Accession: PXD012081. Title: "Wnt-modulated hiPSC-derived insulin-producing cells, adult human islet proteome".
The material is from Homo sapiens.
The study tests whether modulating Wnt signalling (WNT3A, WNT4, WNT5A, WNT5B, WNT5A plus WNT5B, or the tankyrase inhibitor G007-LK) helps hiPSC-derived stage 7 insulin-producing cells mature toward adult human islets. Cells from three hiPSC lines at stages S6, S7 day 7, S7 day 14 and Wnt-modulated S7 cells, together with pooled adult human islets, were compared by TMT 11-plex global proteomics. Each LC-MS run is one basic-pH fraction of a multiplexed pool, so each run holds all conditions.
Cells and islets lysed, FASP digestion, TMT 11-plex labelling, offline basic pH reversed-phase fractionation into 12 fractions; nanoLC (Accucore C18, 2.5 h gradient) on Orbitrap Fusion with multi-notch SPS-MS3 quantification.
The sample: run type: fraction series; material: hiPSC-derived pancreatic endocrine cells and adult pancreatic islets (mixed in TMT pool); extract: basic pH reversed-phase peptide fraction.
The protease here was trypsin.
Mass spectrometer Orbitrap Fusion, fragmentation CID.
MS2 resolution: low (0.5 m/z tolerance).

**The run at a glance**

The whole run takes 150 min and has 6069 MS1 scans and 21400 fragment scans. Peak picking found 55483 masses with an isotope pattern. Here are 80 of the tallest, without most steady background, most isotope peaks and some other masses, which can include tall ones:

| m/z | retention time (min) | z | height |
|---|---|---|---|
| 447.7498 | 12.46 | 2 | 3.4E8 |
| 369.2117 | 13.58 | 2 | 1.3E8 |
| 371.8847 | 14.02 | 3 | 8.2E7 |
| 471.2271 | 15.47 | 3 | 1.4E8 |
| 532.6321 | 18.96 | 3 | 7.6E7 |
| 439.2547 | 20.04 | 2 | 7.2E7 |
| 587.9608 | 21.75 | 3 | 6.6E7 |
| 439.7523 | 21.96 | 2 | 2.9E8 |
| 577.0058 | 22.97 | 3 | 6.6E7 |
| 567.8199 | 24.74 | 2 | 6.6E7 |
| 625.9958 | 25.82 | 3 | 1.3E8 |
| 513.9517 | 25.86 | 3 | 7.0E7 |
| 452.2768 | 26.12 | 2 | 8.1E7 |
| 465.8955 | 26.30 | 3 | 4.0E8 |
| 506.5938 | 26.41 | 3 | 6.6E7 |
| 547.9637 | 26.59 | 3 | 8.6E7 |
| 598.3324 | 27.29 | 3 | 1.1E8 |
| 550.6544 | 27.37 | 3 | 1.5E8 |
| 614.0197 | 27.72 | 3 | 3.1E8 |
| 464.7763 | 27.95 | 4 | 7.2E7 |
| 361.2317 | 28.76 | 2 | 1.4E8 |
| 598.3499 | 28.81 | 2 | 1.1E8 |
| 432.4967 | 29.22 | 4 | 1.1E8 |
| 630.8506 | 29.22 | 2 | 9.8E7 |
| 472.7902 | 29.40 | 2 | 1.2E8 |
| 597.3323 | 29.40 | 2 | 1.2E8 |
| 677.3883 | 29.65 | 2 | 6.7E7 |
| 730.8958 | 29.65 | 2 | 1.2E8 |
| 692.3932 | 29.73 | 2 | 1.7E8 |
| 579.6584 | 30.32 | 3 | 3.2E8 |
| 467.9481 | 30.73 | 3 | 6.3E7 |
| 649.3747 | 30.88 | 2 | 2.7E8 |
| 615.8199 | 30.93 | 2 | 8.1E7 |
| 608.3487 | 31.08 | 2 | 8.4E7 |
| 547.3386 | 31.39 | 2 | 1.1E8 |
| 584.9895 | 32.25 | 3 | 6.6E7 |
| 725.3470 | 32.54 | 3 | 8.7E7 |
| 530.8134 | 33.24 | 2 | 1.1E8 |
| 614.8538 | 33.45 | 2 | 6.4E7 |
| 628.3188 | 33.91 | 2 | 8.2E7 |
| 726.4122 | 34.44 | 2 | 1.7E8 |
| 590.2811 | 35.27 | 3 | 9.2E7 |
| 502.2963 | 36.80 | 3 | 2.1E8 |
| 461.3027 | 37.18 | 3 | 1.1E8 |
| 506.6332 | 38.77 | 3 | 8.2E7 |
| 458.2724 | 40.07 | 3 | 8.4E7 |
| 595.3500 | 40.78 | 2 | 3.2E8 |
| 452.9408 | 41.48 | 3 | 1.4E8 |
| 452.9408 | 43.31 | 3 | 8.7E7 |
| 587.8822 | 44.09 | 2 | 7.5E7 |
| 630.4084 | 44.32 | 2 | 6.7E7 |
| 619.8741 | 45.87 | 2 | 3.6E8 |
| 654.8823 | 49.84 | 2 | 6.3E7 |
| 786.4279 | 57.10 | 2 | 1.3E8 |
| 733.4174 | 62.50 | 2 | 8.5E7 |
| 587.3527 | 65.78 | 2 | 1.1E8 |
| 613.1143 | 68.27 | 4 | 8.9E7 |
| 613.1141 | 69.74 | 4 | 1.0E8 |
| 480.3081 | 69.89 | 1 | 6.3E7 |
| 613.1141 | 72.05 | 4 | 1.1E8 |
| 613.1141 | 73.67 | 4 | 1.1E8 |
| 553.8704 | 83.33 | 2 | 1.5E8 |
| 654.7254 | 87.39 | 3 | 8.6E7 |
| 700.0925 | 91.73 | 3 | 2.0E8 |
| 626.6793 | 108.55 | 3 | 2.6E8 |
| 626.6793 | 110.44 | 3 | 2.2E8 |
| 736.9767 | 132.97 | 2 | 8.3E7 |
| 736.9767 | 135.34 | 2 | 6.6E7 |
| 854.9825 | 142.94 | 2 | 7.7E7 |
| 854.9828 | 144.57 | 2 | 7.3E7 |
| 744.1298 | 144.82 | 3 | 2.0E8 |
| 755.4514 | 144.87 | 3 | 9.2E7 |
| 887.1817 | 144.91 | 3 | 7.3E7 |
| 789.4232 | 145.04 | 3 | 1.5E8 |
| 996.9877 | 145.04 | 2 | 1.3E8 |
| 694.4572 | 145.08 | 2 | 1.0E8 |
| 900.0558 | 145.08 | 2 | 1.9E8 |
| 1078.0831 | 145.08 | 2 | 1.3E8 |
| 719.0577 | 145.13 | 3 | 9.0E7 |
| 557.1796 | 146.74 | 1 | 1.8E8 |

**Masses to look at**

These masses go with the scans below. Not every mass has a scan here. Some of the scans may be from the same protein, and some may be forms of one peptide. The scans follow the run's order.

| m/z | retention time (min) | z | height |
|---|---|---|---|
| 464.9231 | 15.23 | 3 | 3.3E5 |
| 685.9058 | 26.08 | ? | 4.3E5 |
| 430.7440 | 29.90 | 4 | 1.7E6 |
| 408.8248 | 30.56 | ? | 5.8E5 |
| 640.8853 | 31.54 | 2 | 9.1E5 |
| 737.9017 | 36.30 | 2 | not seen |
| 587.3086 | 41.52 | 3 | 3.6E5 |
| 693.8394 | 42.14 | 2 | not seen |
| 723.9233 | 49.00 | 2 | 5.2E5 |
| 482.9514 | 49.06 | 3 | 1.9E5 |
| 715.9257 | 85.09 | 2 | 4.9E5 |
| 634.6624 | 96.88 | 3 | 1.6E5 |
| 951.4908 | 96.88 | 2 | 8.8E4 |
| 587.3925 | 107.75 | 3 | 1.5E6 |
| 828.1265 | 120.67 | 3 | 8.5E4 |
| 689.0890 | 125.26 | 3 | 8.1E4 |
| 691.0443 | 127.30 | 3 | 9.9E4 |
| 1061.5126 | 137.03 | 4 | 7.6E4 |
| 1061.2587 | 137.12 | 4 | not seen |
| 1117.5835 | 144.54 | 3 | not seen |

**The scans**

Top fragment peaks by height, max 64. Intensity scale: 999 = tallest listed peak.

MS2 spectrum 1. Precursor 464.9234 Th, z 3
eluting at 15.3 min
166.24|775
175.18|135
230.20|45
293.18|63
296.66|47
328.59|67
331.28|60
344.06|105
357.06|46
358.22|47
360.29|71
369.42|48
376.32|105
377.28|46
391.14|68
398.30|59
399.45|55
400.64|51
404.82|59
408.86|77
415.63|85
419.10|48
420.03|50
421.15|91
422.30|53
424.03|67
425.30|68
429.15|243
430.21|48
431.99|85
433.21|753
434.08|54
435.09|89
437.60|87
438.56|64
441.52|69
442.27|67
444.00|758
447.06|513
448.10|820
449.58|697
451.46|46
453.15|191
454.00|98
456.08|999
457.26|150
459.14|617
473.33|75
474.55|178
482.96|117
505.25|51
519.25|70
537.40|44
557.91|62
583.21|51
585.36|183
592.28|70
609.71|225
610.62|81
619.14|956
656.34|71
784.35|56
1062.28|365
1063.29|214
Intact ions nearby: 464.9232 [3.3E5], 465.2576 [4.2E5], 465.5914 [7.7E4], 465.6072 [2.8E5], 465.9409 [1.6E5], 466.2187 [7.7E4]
Peptide candidates: {"[+229.1629]-NLQAQYDRR": "99%"}
From: Vacuolar protein sorting-associated protein 33B (VPS33B, Q9H267)
Fragment annotation: 166.24 (y2 2+), 459.14 (prec-H2O 3+), 429.15 (y3-NH3 or a2), 609.71 (b8 2+), 585.36 (b3), 474.55 (b6 2+), 175.18 (y1), 344.06 (b1), 656.34 (b4), 331.28 (y2), 404.82 (y6 2+), 784.35 (b5), 369.42 (y5 2+)

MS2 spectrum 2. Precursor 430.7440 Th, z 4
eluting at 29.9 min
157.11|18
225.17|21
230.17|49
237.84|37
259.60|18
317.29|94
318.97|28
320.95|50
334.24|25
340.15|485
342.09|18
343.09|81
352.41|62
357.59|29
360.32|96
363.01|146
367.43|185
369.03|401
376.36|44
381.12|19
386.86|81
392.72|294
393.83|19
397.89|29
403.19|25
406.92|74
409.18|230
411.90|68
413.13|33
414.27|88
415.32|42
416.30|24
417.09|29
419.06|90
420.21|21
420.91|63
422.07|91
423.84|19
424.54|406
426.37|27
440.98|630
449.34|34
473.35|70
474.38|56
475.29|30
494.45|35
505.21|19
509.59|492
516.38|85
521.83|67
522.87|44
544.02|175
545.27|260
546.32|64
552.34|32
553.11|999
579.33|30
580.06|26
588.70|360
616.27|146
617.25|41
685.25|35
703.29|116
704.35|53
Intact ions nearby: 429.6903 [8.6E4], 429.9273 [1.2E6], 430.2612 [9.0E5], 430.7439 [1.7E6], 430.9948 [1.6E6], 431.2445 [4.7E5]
Peptide candidates: {"[+229.1629]-SDIASHFSNK[+229.1629]R": "98%"}
From: Activity-dependent neuroprotector homeobox protein (ADNP, Q9H2P0)
Fragment annotation: 553.11 (y7 2+), 440.98 (y5 2+), 509.59 (y6 2+), 340.15 (y6 3+), 369.03 (y7 3+), 588.70 (y8 2+), 392.72 (y8 3+), 545.27 (b3), 367.43 (y4 2+), 616.27 (b4), 703.29 (b5), 317.29 (b1), 414.27 (b2-H2O), 343.09 (b5-H2O 2+), 546.32 (b3 isotope), 704.35 (b5 isotope), 617.25 (b4 isotope)

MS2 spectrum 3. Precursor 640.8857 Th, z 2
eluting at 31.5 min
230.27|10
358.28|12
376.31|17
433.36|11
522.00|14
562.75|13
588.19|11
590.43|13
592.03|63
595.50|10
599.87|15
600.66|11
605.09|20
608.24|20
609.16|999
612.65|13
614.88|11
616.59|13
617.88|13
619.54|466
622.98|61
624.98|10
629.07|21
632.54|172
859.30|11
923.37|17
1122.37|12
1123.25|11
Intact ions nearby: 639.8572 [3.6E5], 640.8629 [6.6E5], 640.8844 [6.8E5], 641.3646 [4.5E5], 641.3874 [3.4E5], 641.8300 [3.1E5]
Peptide candidates: {"[+229.1629]-QSM[+15.9949]VTLK[+229.1629]": "90%"}
From: Deubiquitinating protein VCPIP1 (VCPIP1, Q96JH7)
Fragment annotation: 376.31 (y1), 590.43 (y3)

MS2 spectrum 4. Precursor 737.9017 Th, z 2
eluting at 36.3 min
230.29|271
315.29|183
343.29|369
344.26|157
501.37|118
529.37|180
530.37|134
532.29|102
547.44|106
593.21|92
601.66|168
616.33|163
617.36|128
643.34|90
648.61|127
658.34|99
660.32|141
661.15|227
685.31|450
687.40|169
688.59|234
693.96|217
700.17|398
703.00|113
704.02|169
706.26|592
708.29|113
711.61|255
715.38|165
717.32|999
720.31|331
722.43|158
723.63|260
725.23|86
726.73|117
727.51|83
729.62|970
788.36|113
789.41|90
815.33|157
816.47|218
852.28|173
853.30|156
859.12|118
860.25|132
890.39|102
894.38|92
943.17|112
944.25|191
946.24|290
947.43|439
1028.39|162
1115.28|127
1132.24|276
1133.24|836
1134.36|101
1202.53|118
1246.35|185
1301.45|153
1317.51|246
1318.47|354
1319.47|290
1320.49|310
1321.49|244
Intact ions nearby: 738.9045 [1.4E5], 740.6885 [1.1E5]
Peptide candidates: {"[+229.1629]-LWSAQQGNSVR": "99%"}
From: TAF5-like RNA polymerase II p300/CBP-associated factor-associated factor 65 kDa subunit 5L (TAF5L, O75529)
Fragment annotation: 729.62 (prec-NH3 2+), 343.29 (b1), 946.24 (y9), 1132.24 (y10), 529.37 (b2), 687.40 (b4), 616.33 (b3), 815.33 (b5), 660.32 (y6), 859.12 (y8), 788.36 (y7), 943.17 (b6), 532.29 (y5)

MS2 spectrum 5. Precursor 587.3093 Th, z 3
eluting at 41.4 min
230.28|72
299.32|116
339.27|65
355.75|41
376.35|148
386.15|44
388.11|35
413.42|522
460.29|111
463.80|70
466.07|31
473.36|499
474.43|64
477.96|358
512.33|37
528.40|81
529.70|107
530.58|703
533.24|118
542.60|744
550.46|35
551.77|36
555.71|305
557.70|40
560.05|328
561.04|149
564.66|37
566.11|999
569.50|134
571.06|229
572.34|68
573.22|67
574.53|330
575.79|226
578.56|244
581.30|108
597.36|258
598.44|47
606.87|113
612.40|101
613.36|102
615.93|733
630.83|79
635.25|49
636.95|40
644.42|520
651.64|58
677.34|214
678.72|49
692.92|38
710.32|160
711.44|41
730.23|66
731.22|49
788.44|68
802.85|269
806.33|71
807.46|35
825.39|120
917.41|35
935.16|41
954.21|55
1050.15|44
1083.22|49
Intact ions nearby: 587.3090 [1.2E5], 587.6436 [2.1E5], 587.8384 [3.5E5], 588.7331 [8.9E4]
Peptide candidates: {"[+229.1629]-MVHIDEEM[+15.9949]GPK[+229.1629]": "99%"}
From: Activity-dependent neuroprotector homeobox protein (ADNP, Q9H2P0)
Fragment annotation: 542.60 (b7 2+), 615.93 (b8 2+), 530.58 (y3), 413.42 (b5 2+), 644.42 (b9 2+), 473.36 (y2), 477.96 (b6 2+), 597.36 (b3), 677.34 (y4), 710.32 (b4), 376.35 (y1), 569.50 (a3), 825.39 (b5), 533.24 (b7-H2O 2+), 299.32 (b3 2+), 606.87 (b8-H2O 2+), 460.29 (b2), 581.30 (prec-H2O 3+), 806.33 (y5), 788.44 (y5-H2O), 339.27 (y4 2+), 474.43 (y2 isotope), 598.44 (b3 isotope), 711.44 (b4 isotope), 355.75 (b4 2+), 692.92 (b10 2+), 512.33 (y3-H2O)

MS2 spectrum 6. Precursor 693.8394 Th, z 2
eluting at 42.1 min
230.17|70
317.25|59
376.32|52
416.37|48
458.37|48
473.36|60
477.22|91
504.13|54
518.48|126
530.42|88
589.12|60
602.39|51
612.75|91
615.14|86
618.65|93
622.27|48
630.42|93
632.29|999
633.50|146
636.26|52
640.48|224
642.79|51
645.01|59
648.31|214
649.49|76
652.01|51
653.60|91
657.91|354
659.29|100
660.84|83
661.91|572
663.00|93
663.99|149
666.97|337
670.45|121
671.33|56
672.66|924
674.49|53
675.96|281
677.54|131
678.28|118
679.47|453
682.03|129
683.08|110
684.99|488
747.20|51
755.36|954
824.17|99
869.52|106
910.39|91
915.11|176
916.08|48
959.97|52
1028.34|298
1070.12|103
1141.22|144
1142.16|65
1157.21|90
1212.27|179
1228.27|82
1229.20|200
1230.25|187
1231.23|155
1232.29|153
Peptide candidates: {"[+229.1629]-SC[+57.0215]YDC[+57.0215]ILAR": "99%"}
From: Semaphorin-4G (SEMA4G, Q9NTN9)
Fragment annotation: 632.29 (y5), 755.36 (b4), 684.99 (prec-H2O 2+), 1028.34 (b6), 915.11 (b5), 477.22 (b2), 910.39 (y7), 317.25 (b1), 747.20 (y6), 916.08 (b5 isotope), 622.27 (b3-H2O)

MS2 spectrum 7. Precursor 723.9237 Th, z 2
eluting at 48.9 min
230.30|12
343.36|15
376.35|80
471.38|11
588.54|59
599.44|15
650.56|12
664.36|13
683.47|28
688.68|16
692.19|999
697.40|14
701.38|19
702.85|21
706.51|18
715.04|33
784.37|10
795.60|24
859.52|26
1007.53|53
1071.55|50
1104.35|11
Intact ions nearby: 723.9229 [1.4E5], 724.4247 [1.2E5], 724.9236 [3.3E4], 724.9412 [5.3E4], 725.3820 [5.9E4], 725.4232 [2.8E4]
Peptide candidates: {"[+229.1629]-IQQM[+15.9949]LPDK[+229.1629]": "99%"}
From: REST corepressor 1 (RCOR1, Q9UKL0) (or a close relative)
Fragment annotation: 376.35 (y1), 588.54 (y3), 1071.55 (b7), 715.04 (prec-H2O 2+), 683.47 (y4-H2O), 859.52 (b5), 343.36 (b1), 599.44 (b3), 471.38 (b2)

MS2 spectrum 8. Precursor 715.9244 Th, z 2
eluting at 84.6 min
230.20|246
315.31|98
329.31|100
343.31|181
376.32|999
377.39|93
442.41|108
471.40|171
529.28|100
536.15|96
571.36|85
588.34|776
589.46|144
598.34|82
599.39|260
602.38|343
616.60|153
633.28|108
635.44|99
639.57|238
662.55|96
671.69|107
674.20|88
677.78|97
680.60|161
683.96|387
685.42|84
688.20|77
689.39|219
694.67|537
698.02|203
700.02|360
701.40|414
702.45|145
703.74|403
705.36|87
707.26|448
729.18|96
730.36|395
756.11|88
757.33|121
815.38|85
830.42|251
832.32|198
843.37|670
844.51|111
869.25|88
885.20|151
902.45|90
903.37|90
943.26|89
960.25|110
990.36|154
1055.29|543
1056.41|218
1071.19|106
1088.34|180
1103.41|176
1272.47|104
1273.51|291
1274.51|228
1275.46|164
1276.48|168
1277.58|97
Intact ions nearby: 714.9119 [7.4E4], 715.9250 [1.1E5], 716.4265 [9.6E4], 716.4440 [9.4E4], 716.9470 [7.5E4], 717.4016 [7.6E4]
Against scan 7, this peptide measures about 16.00 Da lighter. The peaks in common include scan 7's b1, b2, b3, y1 and y3. Shifted by that mass: that scan's b5 to 843.37, b7 to 1055.29.
Peptide candidates: {"[+229.1629]-IQQMLPDK[+229.1629]": "99%"}
From: REST corepressor 1 (RCOR1, Q9UKL0) (or a close relative)
Fragment annotation: 376.32 (y1), 588.34 (y3), 843.37 (b5), 1055.29 (b7), 707.26 (prec-H2O 2+), 701.40 (y4), 730.36 (b4), 599.39 (b3), 1056.41 (b7 isotope), 832.32 (y5), 343.31 (b1), 471.40 (b2), 702.45 (y4 isotope), 589.46 (y3 isotope), 844.51 (b5 isotope), 315.31 (a1), 377.39 (y1 isotope), 571.36 (a3), 815.38 (y5-NH3 or a5)

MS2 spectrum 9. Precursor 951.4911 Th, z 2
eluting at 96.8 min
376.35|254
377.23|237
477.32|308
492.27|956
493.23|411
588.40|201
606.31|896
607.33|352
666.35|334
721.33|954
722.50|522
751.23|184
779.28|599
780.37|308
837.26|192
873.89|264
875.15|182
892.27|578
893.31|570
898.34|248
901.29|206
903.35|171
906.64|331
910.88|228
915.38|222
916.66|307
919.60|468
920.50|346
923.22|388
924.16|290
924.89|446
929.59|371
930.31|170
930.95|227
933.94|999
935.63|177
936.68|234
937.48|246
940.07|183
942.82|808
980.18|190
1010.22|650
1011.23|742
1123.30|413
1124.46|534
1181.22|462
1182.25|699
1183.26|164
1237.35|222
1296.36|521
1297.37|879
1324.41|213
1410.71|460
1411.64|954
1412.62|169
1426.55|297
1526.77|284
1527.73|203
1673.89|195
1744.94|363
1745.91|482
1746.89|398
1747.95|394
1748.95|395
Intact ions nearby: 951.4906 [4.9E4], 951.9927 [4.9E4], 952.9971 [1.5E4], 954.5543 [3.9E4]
Peptide candidates: {"[+229.1629]-FDSSLLSSDDETK[+229.1629]": "99%"}
From: DNA excision repair protein ERCC-5 (ERCC5, P28715)
Fragment annotation: 492.27 (b2), 721.33 (y4), 606.31 (y3), 1010.22 (y7), 779.28 (b5), 892.27 (b6), 722.50 (y4 isotope), 1296.36 (b10), 1410.71 (y11), 1123.30 (y8), 493.23 (b2 isotope), 923.22 (y6), 607.33 (y3 isotope), 666.35 (b4), 780.37 (b5 isotope), 477.32 (y2), 924.16 (y6 isotope), 1526.77 (b12), 376.35 (y1), 1527.73 (b12 isotope), 751.23 (a5)

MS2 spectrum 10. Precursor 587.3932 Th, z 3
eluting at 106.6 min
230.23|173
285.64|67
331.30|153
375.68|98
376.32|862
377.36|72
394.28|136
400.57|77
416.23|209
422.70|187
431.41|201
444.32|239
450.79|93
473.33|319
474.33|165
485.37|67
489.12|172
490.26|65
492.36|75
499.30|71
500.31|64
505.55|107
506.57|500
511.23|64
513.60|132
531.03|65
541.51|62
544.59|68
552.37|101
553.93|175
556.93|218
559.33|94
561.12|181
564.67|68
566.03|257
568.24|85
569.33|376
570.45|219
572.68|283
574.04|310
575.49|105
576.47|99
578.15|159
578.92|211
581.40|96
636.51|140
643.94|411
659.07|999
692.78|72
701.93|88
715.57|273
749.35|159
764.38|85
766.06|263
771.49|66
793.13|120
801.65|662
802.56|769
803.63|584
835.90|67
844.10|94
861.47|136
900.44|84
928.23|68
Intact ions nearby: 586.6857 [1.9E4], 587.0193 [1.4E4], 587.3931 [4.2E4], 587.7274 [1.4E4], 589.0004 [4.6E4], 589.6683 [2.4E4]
Peptide candidates: {"[+229.1629]-TIPIK[+229.1629]YPLK[+229.1629]": "99%"}
From: Isoleucine--tRNA ligase, cytoplasmic (IARS1, P41252)
Fragment annotation: 659.07 (y7 2+), 376.32 (y1), 506.57 (b5 2+), 715.57 (y8 2+), 444.32 (b2), 578.92 (b6-H2O 2+), 416.23 (a2), 553.93 (y5 2+), 749.35 (y4), 331.30 (b1), 636.51 (b7 2+ or b4-H2O), 375.68 (y4 2+), 377.36 (y1 isotope), 541.51 (b3)

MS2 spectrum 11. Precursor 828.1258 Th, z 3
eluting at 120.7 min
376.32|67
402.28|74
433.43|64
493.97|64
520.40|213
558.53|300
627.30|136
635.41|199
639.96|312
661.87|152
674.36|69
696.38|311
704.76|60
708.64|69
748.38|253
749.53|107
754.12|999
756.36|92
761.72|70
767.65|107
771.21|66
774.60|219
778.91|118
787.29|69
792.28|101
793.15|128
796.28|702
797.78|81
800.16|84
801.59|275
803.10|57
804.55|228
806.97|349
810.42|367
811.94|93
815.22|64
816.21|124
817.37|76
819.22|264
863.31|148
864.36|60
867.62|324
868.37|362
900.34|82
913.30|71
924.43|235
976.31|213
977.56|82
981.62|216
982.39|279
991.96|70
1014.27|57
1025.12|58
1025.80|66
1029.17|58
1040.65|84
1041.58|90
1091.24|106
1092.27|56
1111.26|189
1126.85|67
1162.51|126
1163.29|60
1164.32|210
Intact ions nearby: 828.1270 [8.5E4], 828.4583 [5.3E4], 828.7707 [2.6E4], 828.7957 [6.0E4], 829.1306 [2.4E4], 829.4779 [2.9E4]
Peptide candidates: {"[+229.1629]-GDK[+229.1629]QVEYLDLDLDSGK[+229.1629]": "99%"}
From: GRB2-associated-binding protein 1 (GAB1, Q13480)
Fragment annotation: 754.12 (b9 2+), 810.42 (b10 2+), 868.37 (b11 2+), 639.96 (b7 2+), 696.38 (b8 2+), 558.53 (b6 2+), 982.39 (b13 2+), 801.59 (b10-H2O 2+), 748.38 (y5), 924.43 (b12 2+), 520.40 (y3), 976.31 (y7), 635.41 (y4), 863.31 (y6), 749.53 (y5 isotope), 402.28 (b2), 376.32 (y1), 1025.80 (b14 2+), 433.43 (y2), 493.97 (b5 2+), 864.36 (y6 isotope)

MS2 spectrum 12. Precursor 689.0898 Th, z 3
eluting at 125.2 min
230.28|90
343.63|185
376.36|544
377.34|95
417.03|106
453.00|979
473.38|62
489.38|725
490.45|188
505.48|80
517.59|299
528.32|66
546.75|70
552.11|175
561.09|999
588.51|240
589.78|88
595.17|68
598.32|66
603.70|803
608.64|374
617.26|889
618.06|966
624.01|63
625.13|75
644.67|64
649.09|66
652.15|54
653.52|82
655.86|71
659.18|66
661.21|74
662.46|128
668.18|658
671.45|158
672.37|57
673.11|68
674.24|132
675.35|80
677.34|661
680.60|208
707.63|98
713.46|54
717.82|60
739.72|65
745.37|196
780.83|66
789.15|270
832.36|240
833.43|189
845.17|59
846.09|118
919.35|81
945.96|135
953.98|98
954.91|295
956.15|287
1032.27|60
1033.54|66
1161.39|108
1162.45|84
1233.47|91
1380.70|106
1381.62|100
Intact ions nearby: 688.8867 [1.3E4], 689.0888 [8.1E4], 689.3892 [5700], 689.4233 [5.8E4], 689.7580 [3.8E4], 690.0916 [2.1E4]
Peptide candidates: {"[+229.1629]-TK[+229.1629]TDESLFPVLK[+229.1629]": "99%"}
From: DNA excision repair protein ERCC-5 (ERCC5, P28715)
Fragment annotation: 561.09 (b6 2+), 453.00 (b4 2+), 617.26 (b7 2+), 489.38 (y2), 376.36 (y1), 608.64 (b7-H2O 2+), 789.15 (b10 2+), 832.36 (y5), 588.51 (y3), 680.60 (y10-H2O 2+), 490.45 (y2 isotope), 343.63 (y4 2+), 552.11 (b6-H2O 2+), 671.45 (b2-NH3), 1380.70 (b8), 417.03 (y5 2+), 1381.62 (b8 isotope), 377.34 (y1 isotope), 1033.54 (b5), 739.72 (b9 2+), 473.38 (y6 2+), 672.37 (b2-NH3 isotope)

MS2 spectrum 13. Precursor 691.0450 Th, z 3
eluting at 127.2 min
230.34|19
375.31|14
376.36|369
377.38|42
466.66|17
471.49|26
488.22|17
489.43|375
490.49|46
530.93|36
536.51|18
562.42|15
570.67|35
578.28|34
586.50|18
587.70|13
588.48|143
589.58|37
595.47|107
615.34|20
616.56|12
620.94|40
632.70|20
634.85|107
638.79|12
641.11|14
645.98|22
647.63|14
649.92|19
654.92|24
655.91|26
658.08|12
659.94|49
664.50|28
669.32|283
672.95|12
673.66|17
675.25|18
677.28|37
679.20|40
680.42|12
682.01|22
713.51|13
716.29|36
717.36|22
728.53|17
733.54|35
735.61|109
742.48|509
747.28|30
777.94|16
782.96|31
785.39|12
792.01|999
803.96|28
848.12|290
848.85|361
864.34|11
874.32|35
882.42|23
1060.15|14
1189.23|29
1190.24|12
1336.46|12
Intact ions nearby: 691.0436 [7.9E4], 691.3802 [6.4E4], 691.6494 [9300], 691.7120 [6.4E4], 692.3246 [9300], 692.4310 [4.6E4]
Peptide candidates: {"[+229.1629]-QQETSAGEEFFVLK[+229.1629]": "99%"}
From: Serpin I2 (SERPINI2, O75830)
Fragment annotation: 792.01 (b12 2+), 742.48 (b11 2+), 489.43 (y2), 376.36 (y1), 848.85 (b13 2+), 588.48 (y3), 735.61 (y4), 634.85 (y9 2+), 595.47 (b9 2+), 659.94 (b10-H2O 2+), 490.49 (y2 isotope), 377.38 (y1 isotope), 589.58 (y3 isotope), 530.93 (b8 2+), 716.29 (b4), 733.54 (b11-H2O 2+), 874.32 (b6), 782.96 (b12-H2O 2+), 471.49 (y2-H2O), 882.42 (y5), 717.36 (b4 isotope), 615.34 (b3)

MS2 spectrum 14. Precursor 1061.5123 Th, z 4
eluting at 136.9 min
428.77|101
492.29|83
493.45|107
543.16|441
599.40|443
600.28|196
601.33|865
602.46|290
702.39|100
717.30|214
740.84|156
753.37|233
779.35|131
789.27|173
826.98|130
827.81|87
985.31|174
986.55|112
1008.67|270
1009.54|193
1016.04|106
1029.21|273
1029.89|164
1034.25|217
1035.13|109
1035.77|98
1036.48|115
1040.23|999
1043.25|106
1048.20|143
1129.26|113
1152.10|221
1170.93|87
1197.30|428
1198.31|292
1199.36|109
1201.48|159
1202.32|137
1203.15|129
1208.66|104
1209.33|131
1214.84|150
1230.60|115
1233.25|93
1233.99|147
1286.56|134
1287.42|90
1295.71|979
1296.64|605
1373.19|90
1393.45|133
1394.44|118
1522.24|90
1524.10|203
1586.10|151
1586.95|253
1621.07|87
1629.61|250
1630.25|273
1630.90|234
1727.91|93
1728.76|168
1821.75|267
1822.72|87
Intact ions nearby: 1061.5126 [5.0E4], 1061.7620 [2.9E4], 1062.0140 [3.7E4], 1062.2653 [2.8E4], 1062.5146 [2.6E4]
Peptide candidates: {"[+229.1629]-THLC[+57.0215]DVEIPGQ[+0.9840]GPM[+15.9949]C[+57.0215]ESNSTMPGPSLESPVSTPAGK[+229.1629]": "25%", "[+229.1629]-THLC[+57.0215]DVEIPGQGPM[+15.9949]C[+57.0215]ESN[+0.9840]STMPGPSLESPVSTPAGK[+229.1629]": "25%", "[+229.1629]-THLC[+57.0215]DVEIP[+15.9949]GQGPMC[+57.0215]ESN[+0.9840]STMPGPSLESPVSTPAGK[+229.1629]": "20%"}
From: Deaminated glutathione amidase (NIT1, Q86X76), if the peptide is right
Fragment annotation (first sequence): 1295.71 (b21 2+), 601.33 (y4), 599.40 (b8 2+), 543.16 (b7 2+), 1197.30 (b8), 1198.31 (b8 isotope), 602.46 (y4 isotope), 1821.75 (b32 2+), 1629.61 (b28 2+), 1524.10 (y28 2+), 985.31 (y8), 789.27 (y6), 1201.48 (y10), 740.84 (b11 2+), 1586.10 (b27 2+), 1202.32 (y10 isotope), 826.98 (y15 2+), 1230.60 (b20 2+), 1043.25 (y19 2+), 428.77 (b5 2+), 702.39 (y5), 1035.77 (b16 2+), 1727.91 (b30 2+), 1373.19 (b23 2+ or y25-H2O 2+), 1170.93 (b19-H2O 2+)

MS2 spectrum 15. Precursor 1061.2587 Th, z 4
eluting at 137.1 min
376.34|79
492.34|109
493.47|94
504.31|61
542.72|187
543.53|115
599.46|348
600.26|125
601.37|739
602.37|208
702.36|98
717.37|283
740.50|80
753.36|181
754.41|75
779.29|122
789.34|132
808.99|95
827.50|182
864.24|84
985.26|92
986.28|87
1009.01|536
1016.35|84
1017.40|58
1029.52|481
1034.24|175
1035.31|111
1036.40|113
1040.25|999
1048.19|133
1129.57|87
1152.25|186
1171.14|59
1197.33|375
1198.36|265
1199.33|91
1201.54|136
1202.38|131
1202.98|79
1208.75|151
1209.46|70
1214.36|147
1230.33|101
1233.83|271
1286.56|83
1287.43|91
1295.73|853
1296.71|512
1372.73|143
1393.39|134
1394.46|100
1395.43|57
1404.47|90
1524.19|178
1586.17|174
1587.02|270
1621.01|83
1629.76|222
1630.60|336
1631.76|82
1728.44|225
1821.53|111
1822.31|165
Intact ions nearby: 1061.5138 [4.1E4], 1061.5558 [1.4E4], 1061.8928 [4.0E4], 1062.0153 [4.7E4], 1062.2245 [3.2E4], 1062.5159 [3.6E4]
Peptide candidates: {"[+229.1629]-THLC[+57.0215]DVEIPGQGPM[+15.9949]C[+57.0215]ESNSTMPGPSLESPVSTPAGK[+229.1629]": "80%", "[+229.1629]-THLC[+57.0215]DVEIPGQGPMC[+57.0215]ESNSTM[+15.9949]PGPSLESPVSTPAGK[+229.1629]": "10%"}
From: Deaminated glutathione amidase (NIT1, Q86X76)
Fragment annotation (first sequence): 1295.73 (b21 2+), 601.37 (y4), 1197.33 (b8), 599.46 (b8 2+), 1198.36 (b8 isotope), 602.37 (y4 isotope), 542.72 (b7 2+), 1586.17 (b27 2+), 1822.31 (y33-H2O 2+), 1372.73 (b23 2+), 1201.54 (y10), 789.34 (y6), 1821.53 (b32 2+), 1230.33 (b20 2+), 702.36 (y5), 1286.56 (b21-H2O 2+), 740.50 (b11 2+), 376.34 (y1), 504.31 (y3)

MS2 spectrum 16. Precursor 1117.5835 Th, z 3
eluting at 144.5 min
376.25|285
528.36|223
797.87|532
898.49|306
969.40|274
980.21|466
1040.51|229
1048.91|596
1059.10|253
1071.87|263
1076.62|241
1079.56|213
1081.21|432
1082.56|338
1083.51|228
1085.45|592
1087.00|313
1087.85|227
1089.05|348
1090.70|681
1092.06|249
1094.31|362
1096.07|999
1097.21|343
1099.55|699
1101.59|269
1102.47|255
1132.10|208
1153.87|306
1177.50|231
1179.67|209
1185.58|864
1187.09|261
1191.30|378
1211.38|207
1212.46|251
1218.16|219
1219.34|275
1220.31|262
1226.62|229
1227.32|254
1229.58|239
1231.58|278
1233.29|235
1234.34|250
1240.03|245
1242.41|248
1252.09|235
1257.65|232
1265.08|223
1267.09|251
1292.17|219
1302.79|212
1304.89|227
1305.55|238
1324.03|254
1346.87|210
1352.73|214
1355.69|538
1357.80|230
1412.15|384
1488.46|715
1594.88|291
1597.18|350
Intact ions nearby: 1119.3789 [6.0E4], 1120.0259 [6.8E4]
Peptide candidates: {"[+229.1629]-NIAITGVAYTSEC[+57.0215]FPC[+57.0215]K[+229.1629]PGTYADK[+229.1629]": "90%"}
From: Endosome/lysosome-associated apoptosis and autophagy regulator 1 (ELAPOR1, Q6UXG2)
Fragment annotation: 1488.46 (b23 2+), 1355.69 (y20 2+), 797.87 (y10 2+), 980.21 (y7), 1412.15 (y21 2+), 1191.30 (y16 2+), 898.49 (b7), 1594.88 (y10), 376.25 (y1), 969.40 (b8), 1227.32 (y17 2+), 1304.89 (b20-H2O 2+ or y19 2+), 528.36 (b3), 1218.16 (y17-H2O 2+), 1302.79 (b11-H2O), 1346.87 (y20-H2O 2+)

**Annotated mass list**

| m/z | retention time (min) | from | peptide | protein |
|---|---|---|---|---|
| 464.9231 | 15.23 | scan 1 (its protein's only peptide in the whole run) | [+229.1629]-NLQAQYDRR | VPS33B (rests on one peptide) |
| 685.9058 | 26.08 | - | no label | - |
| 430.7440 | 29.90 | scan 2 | [+229.1629]-SDIASHFSNK[+229.1629]R | ADNP |
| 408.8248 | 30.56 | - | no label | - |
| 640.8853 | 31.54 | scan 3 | [+229.1629]-QSM[+15.9949]VTLK[+229.1629] | VCPIP1 |
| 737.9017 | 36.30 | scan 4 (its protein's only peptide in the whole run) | [+229.1629]-LWSAQQGNSVR | TAF5L (rests on one peptide) |
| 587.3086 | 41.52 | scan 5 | [+229.1629]-MVHIDEEM[+15.9949]GPK[+229.1629] | ADNP |
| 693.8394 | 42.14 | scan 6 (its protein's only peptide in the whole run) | [+229.1629]-SC[+57.0215]YDC[+57.0215]ILAR | SEMA4G (rests on one peptide) |
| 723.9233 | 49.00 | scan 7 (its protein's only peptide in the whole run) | [+229.1629]-IQQM[+15.9949]LPDK[+229.1629] | RCOR1 (or a close relative) (rests on one peptide) |
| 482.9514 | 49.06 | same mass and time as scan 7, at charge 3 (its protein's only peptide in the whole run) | [+229.1629]-IQQM[+15.9949]LPDK[+229.1629] | RCOR1 (or a close relative) (rests on one peptide) |
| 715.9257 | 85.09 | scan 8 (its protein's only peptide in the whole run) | [+229.1629]-IQQMLPDK[+229.1629] | RCOR1 (or a close relative) (rests on one peptide) |
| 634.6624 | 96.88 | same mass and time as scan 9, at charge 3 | [+229.1629]-FDSSLLSSDDETK[+229.1629] | ERCC5 |
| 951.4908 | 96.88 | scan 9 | [+229.1629]-FDSSLLSSDDETK[+229.1629] | ERCC5 |
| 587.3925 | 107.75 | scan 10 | [+229.1629]-TIPIK[+229.1629]YPLK[+229.1629] | IARS1 |
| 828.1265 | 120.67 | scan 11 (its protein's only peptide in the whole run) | [+229.1629]-GDK[+229.1629]QVEYLDLDLDSGK[+229.1629] | GAB1 (rests on one peptide) |
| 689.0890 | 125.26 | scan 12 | [+229.1629]-TK[+229.1629]TDESLFPVLK[+229.1629] | ERCC5 |
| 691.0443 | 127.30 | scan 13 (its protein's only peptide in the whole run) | [+229.1629]-QQETSAGEEFFVLK[+229.1629] | SERPINI2 (rests on one peptide) |
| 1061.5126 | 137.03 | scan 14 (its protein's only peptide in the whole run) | [+229.1629]-THLC[+57.0215]DVEIPGQ[+0.9840]GPM[+15.9949]C[+57.0215]ESNSTMPGPSLESPVSTPAGK[+229.1629] (only a guess) | NIT1, if the peptide is right (rests on one peptide) |
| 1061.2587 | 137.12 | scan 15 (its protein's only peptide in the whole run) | [+229.1629]-THLC[+57.0215]DVEIPGQGPM[+15.9949]C[+57.0215]ESNSTMPGPSLESPVSTPAGK[+229.1629] (site uncertain) | NIT1 (rests on one peptide) |
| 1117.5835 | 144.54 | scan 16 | [+229.1629]-NIAITGVAYTSEC[+57.0215]FPC[+57.0215]K[+229.1629]PGTYADK[+229.1629] | ELAPOR1 |

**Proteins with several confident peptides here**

- Scans 2 and 5: 2 peptides of Activity-dependent neuroprotector homeobox protein (ADNP, Q9H2P0). These scans cover residues 533-543 and 798-808 of its 1102 residues.
- Scans 9 and 12: 2 peptides of DNA excision repair protein ERCC-5 (ERCC5, P28715). These scans cover residues 556-568 and 971-982 of its 1186 residues.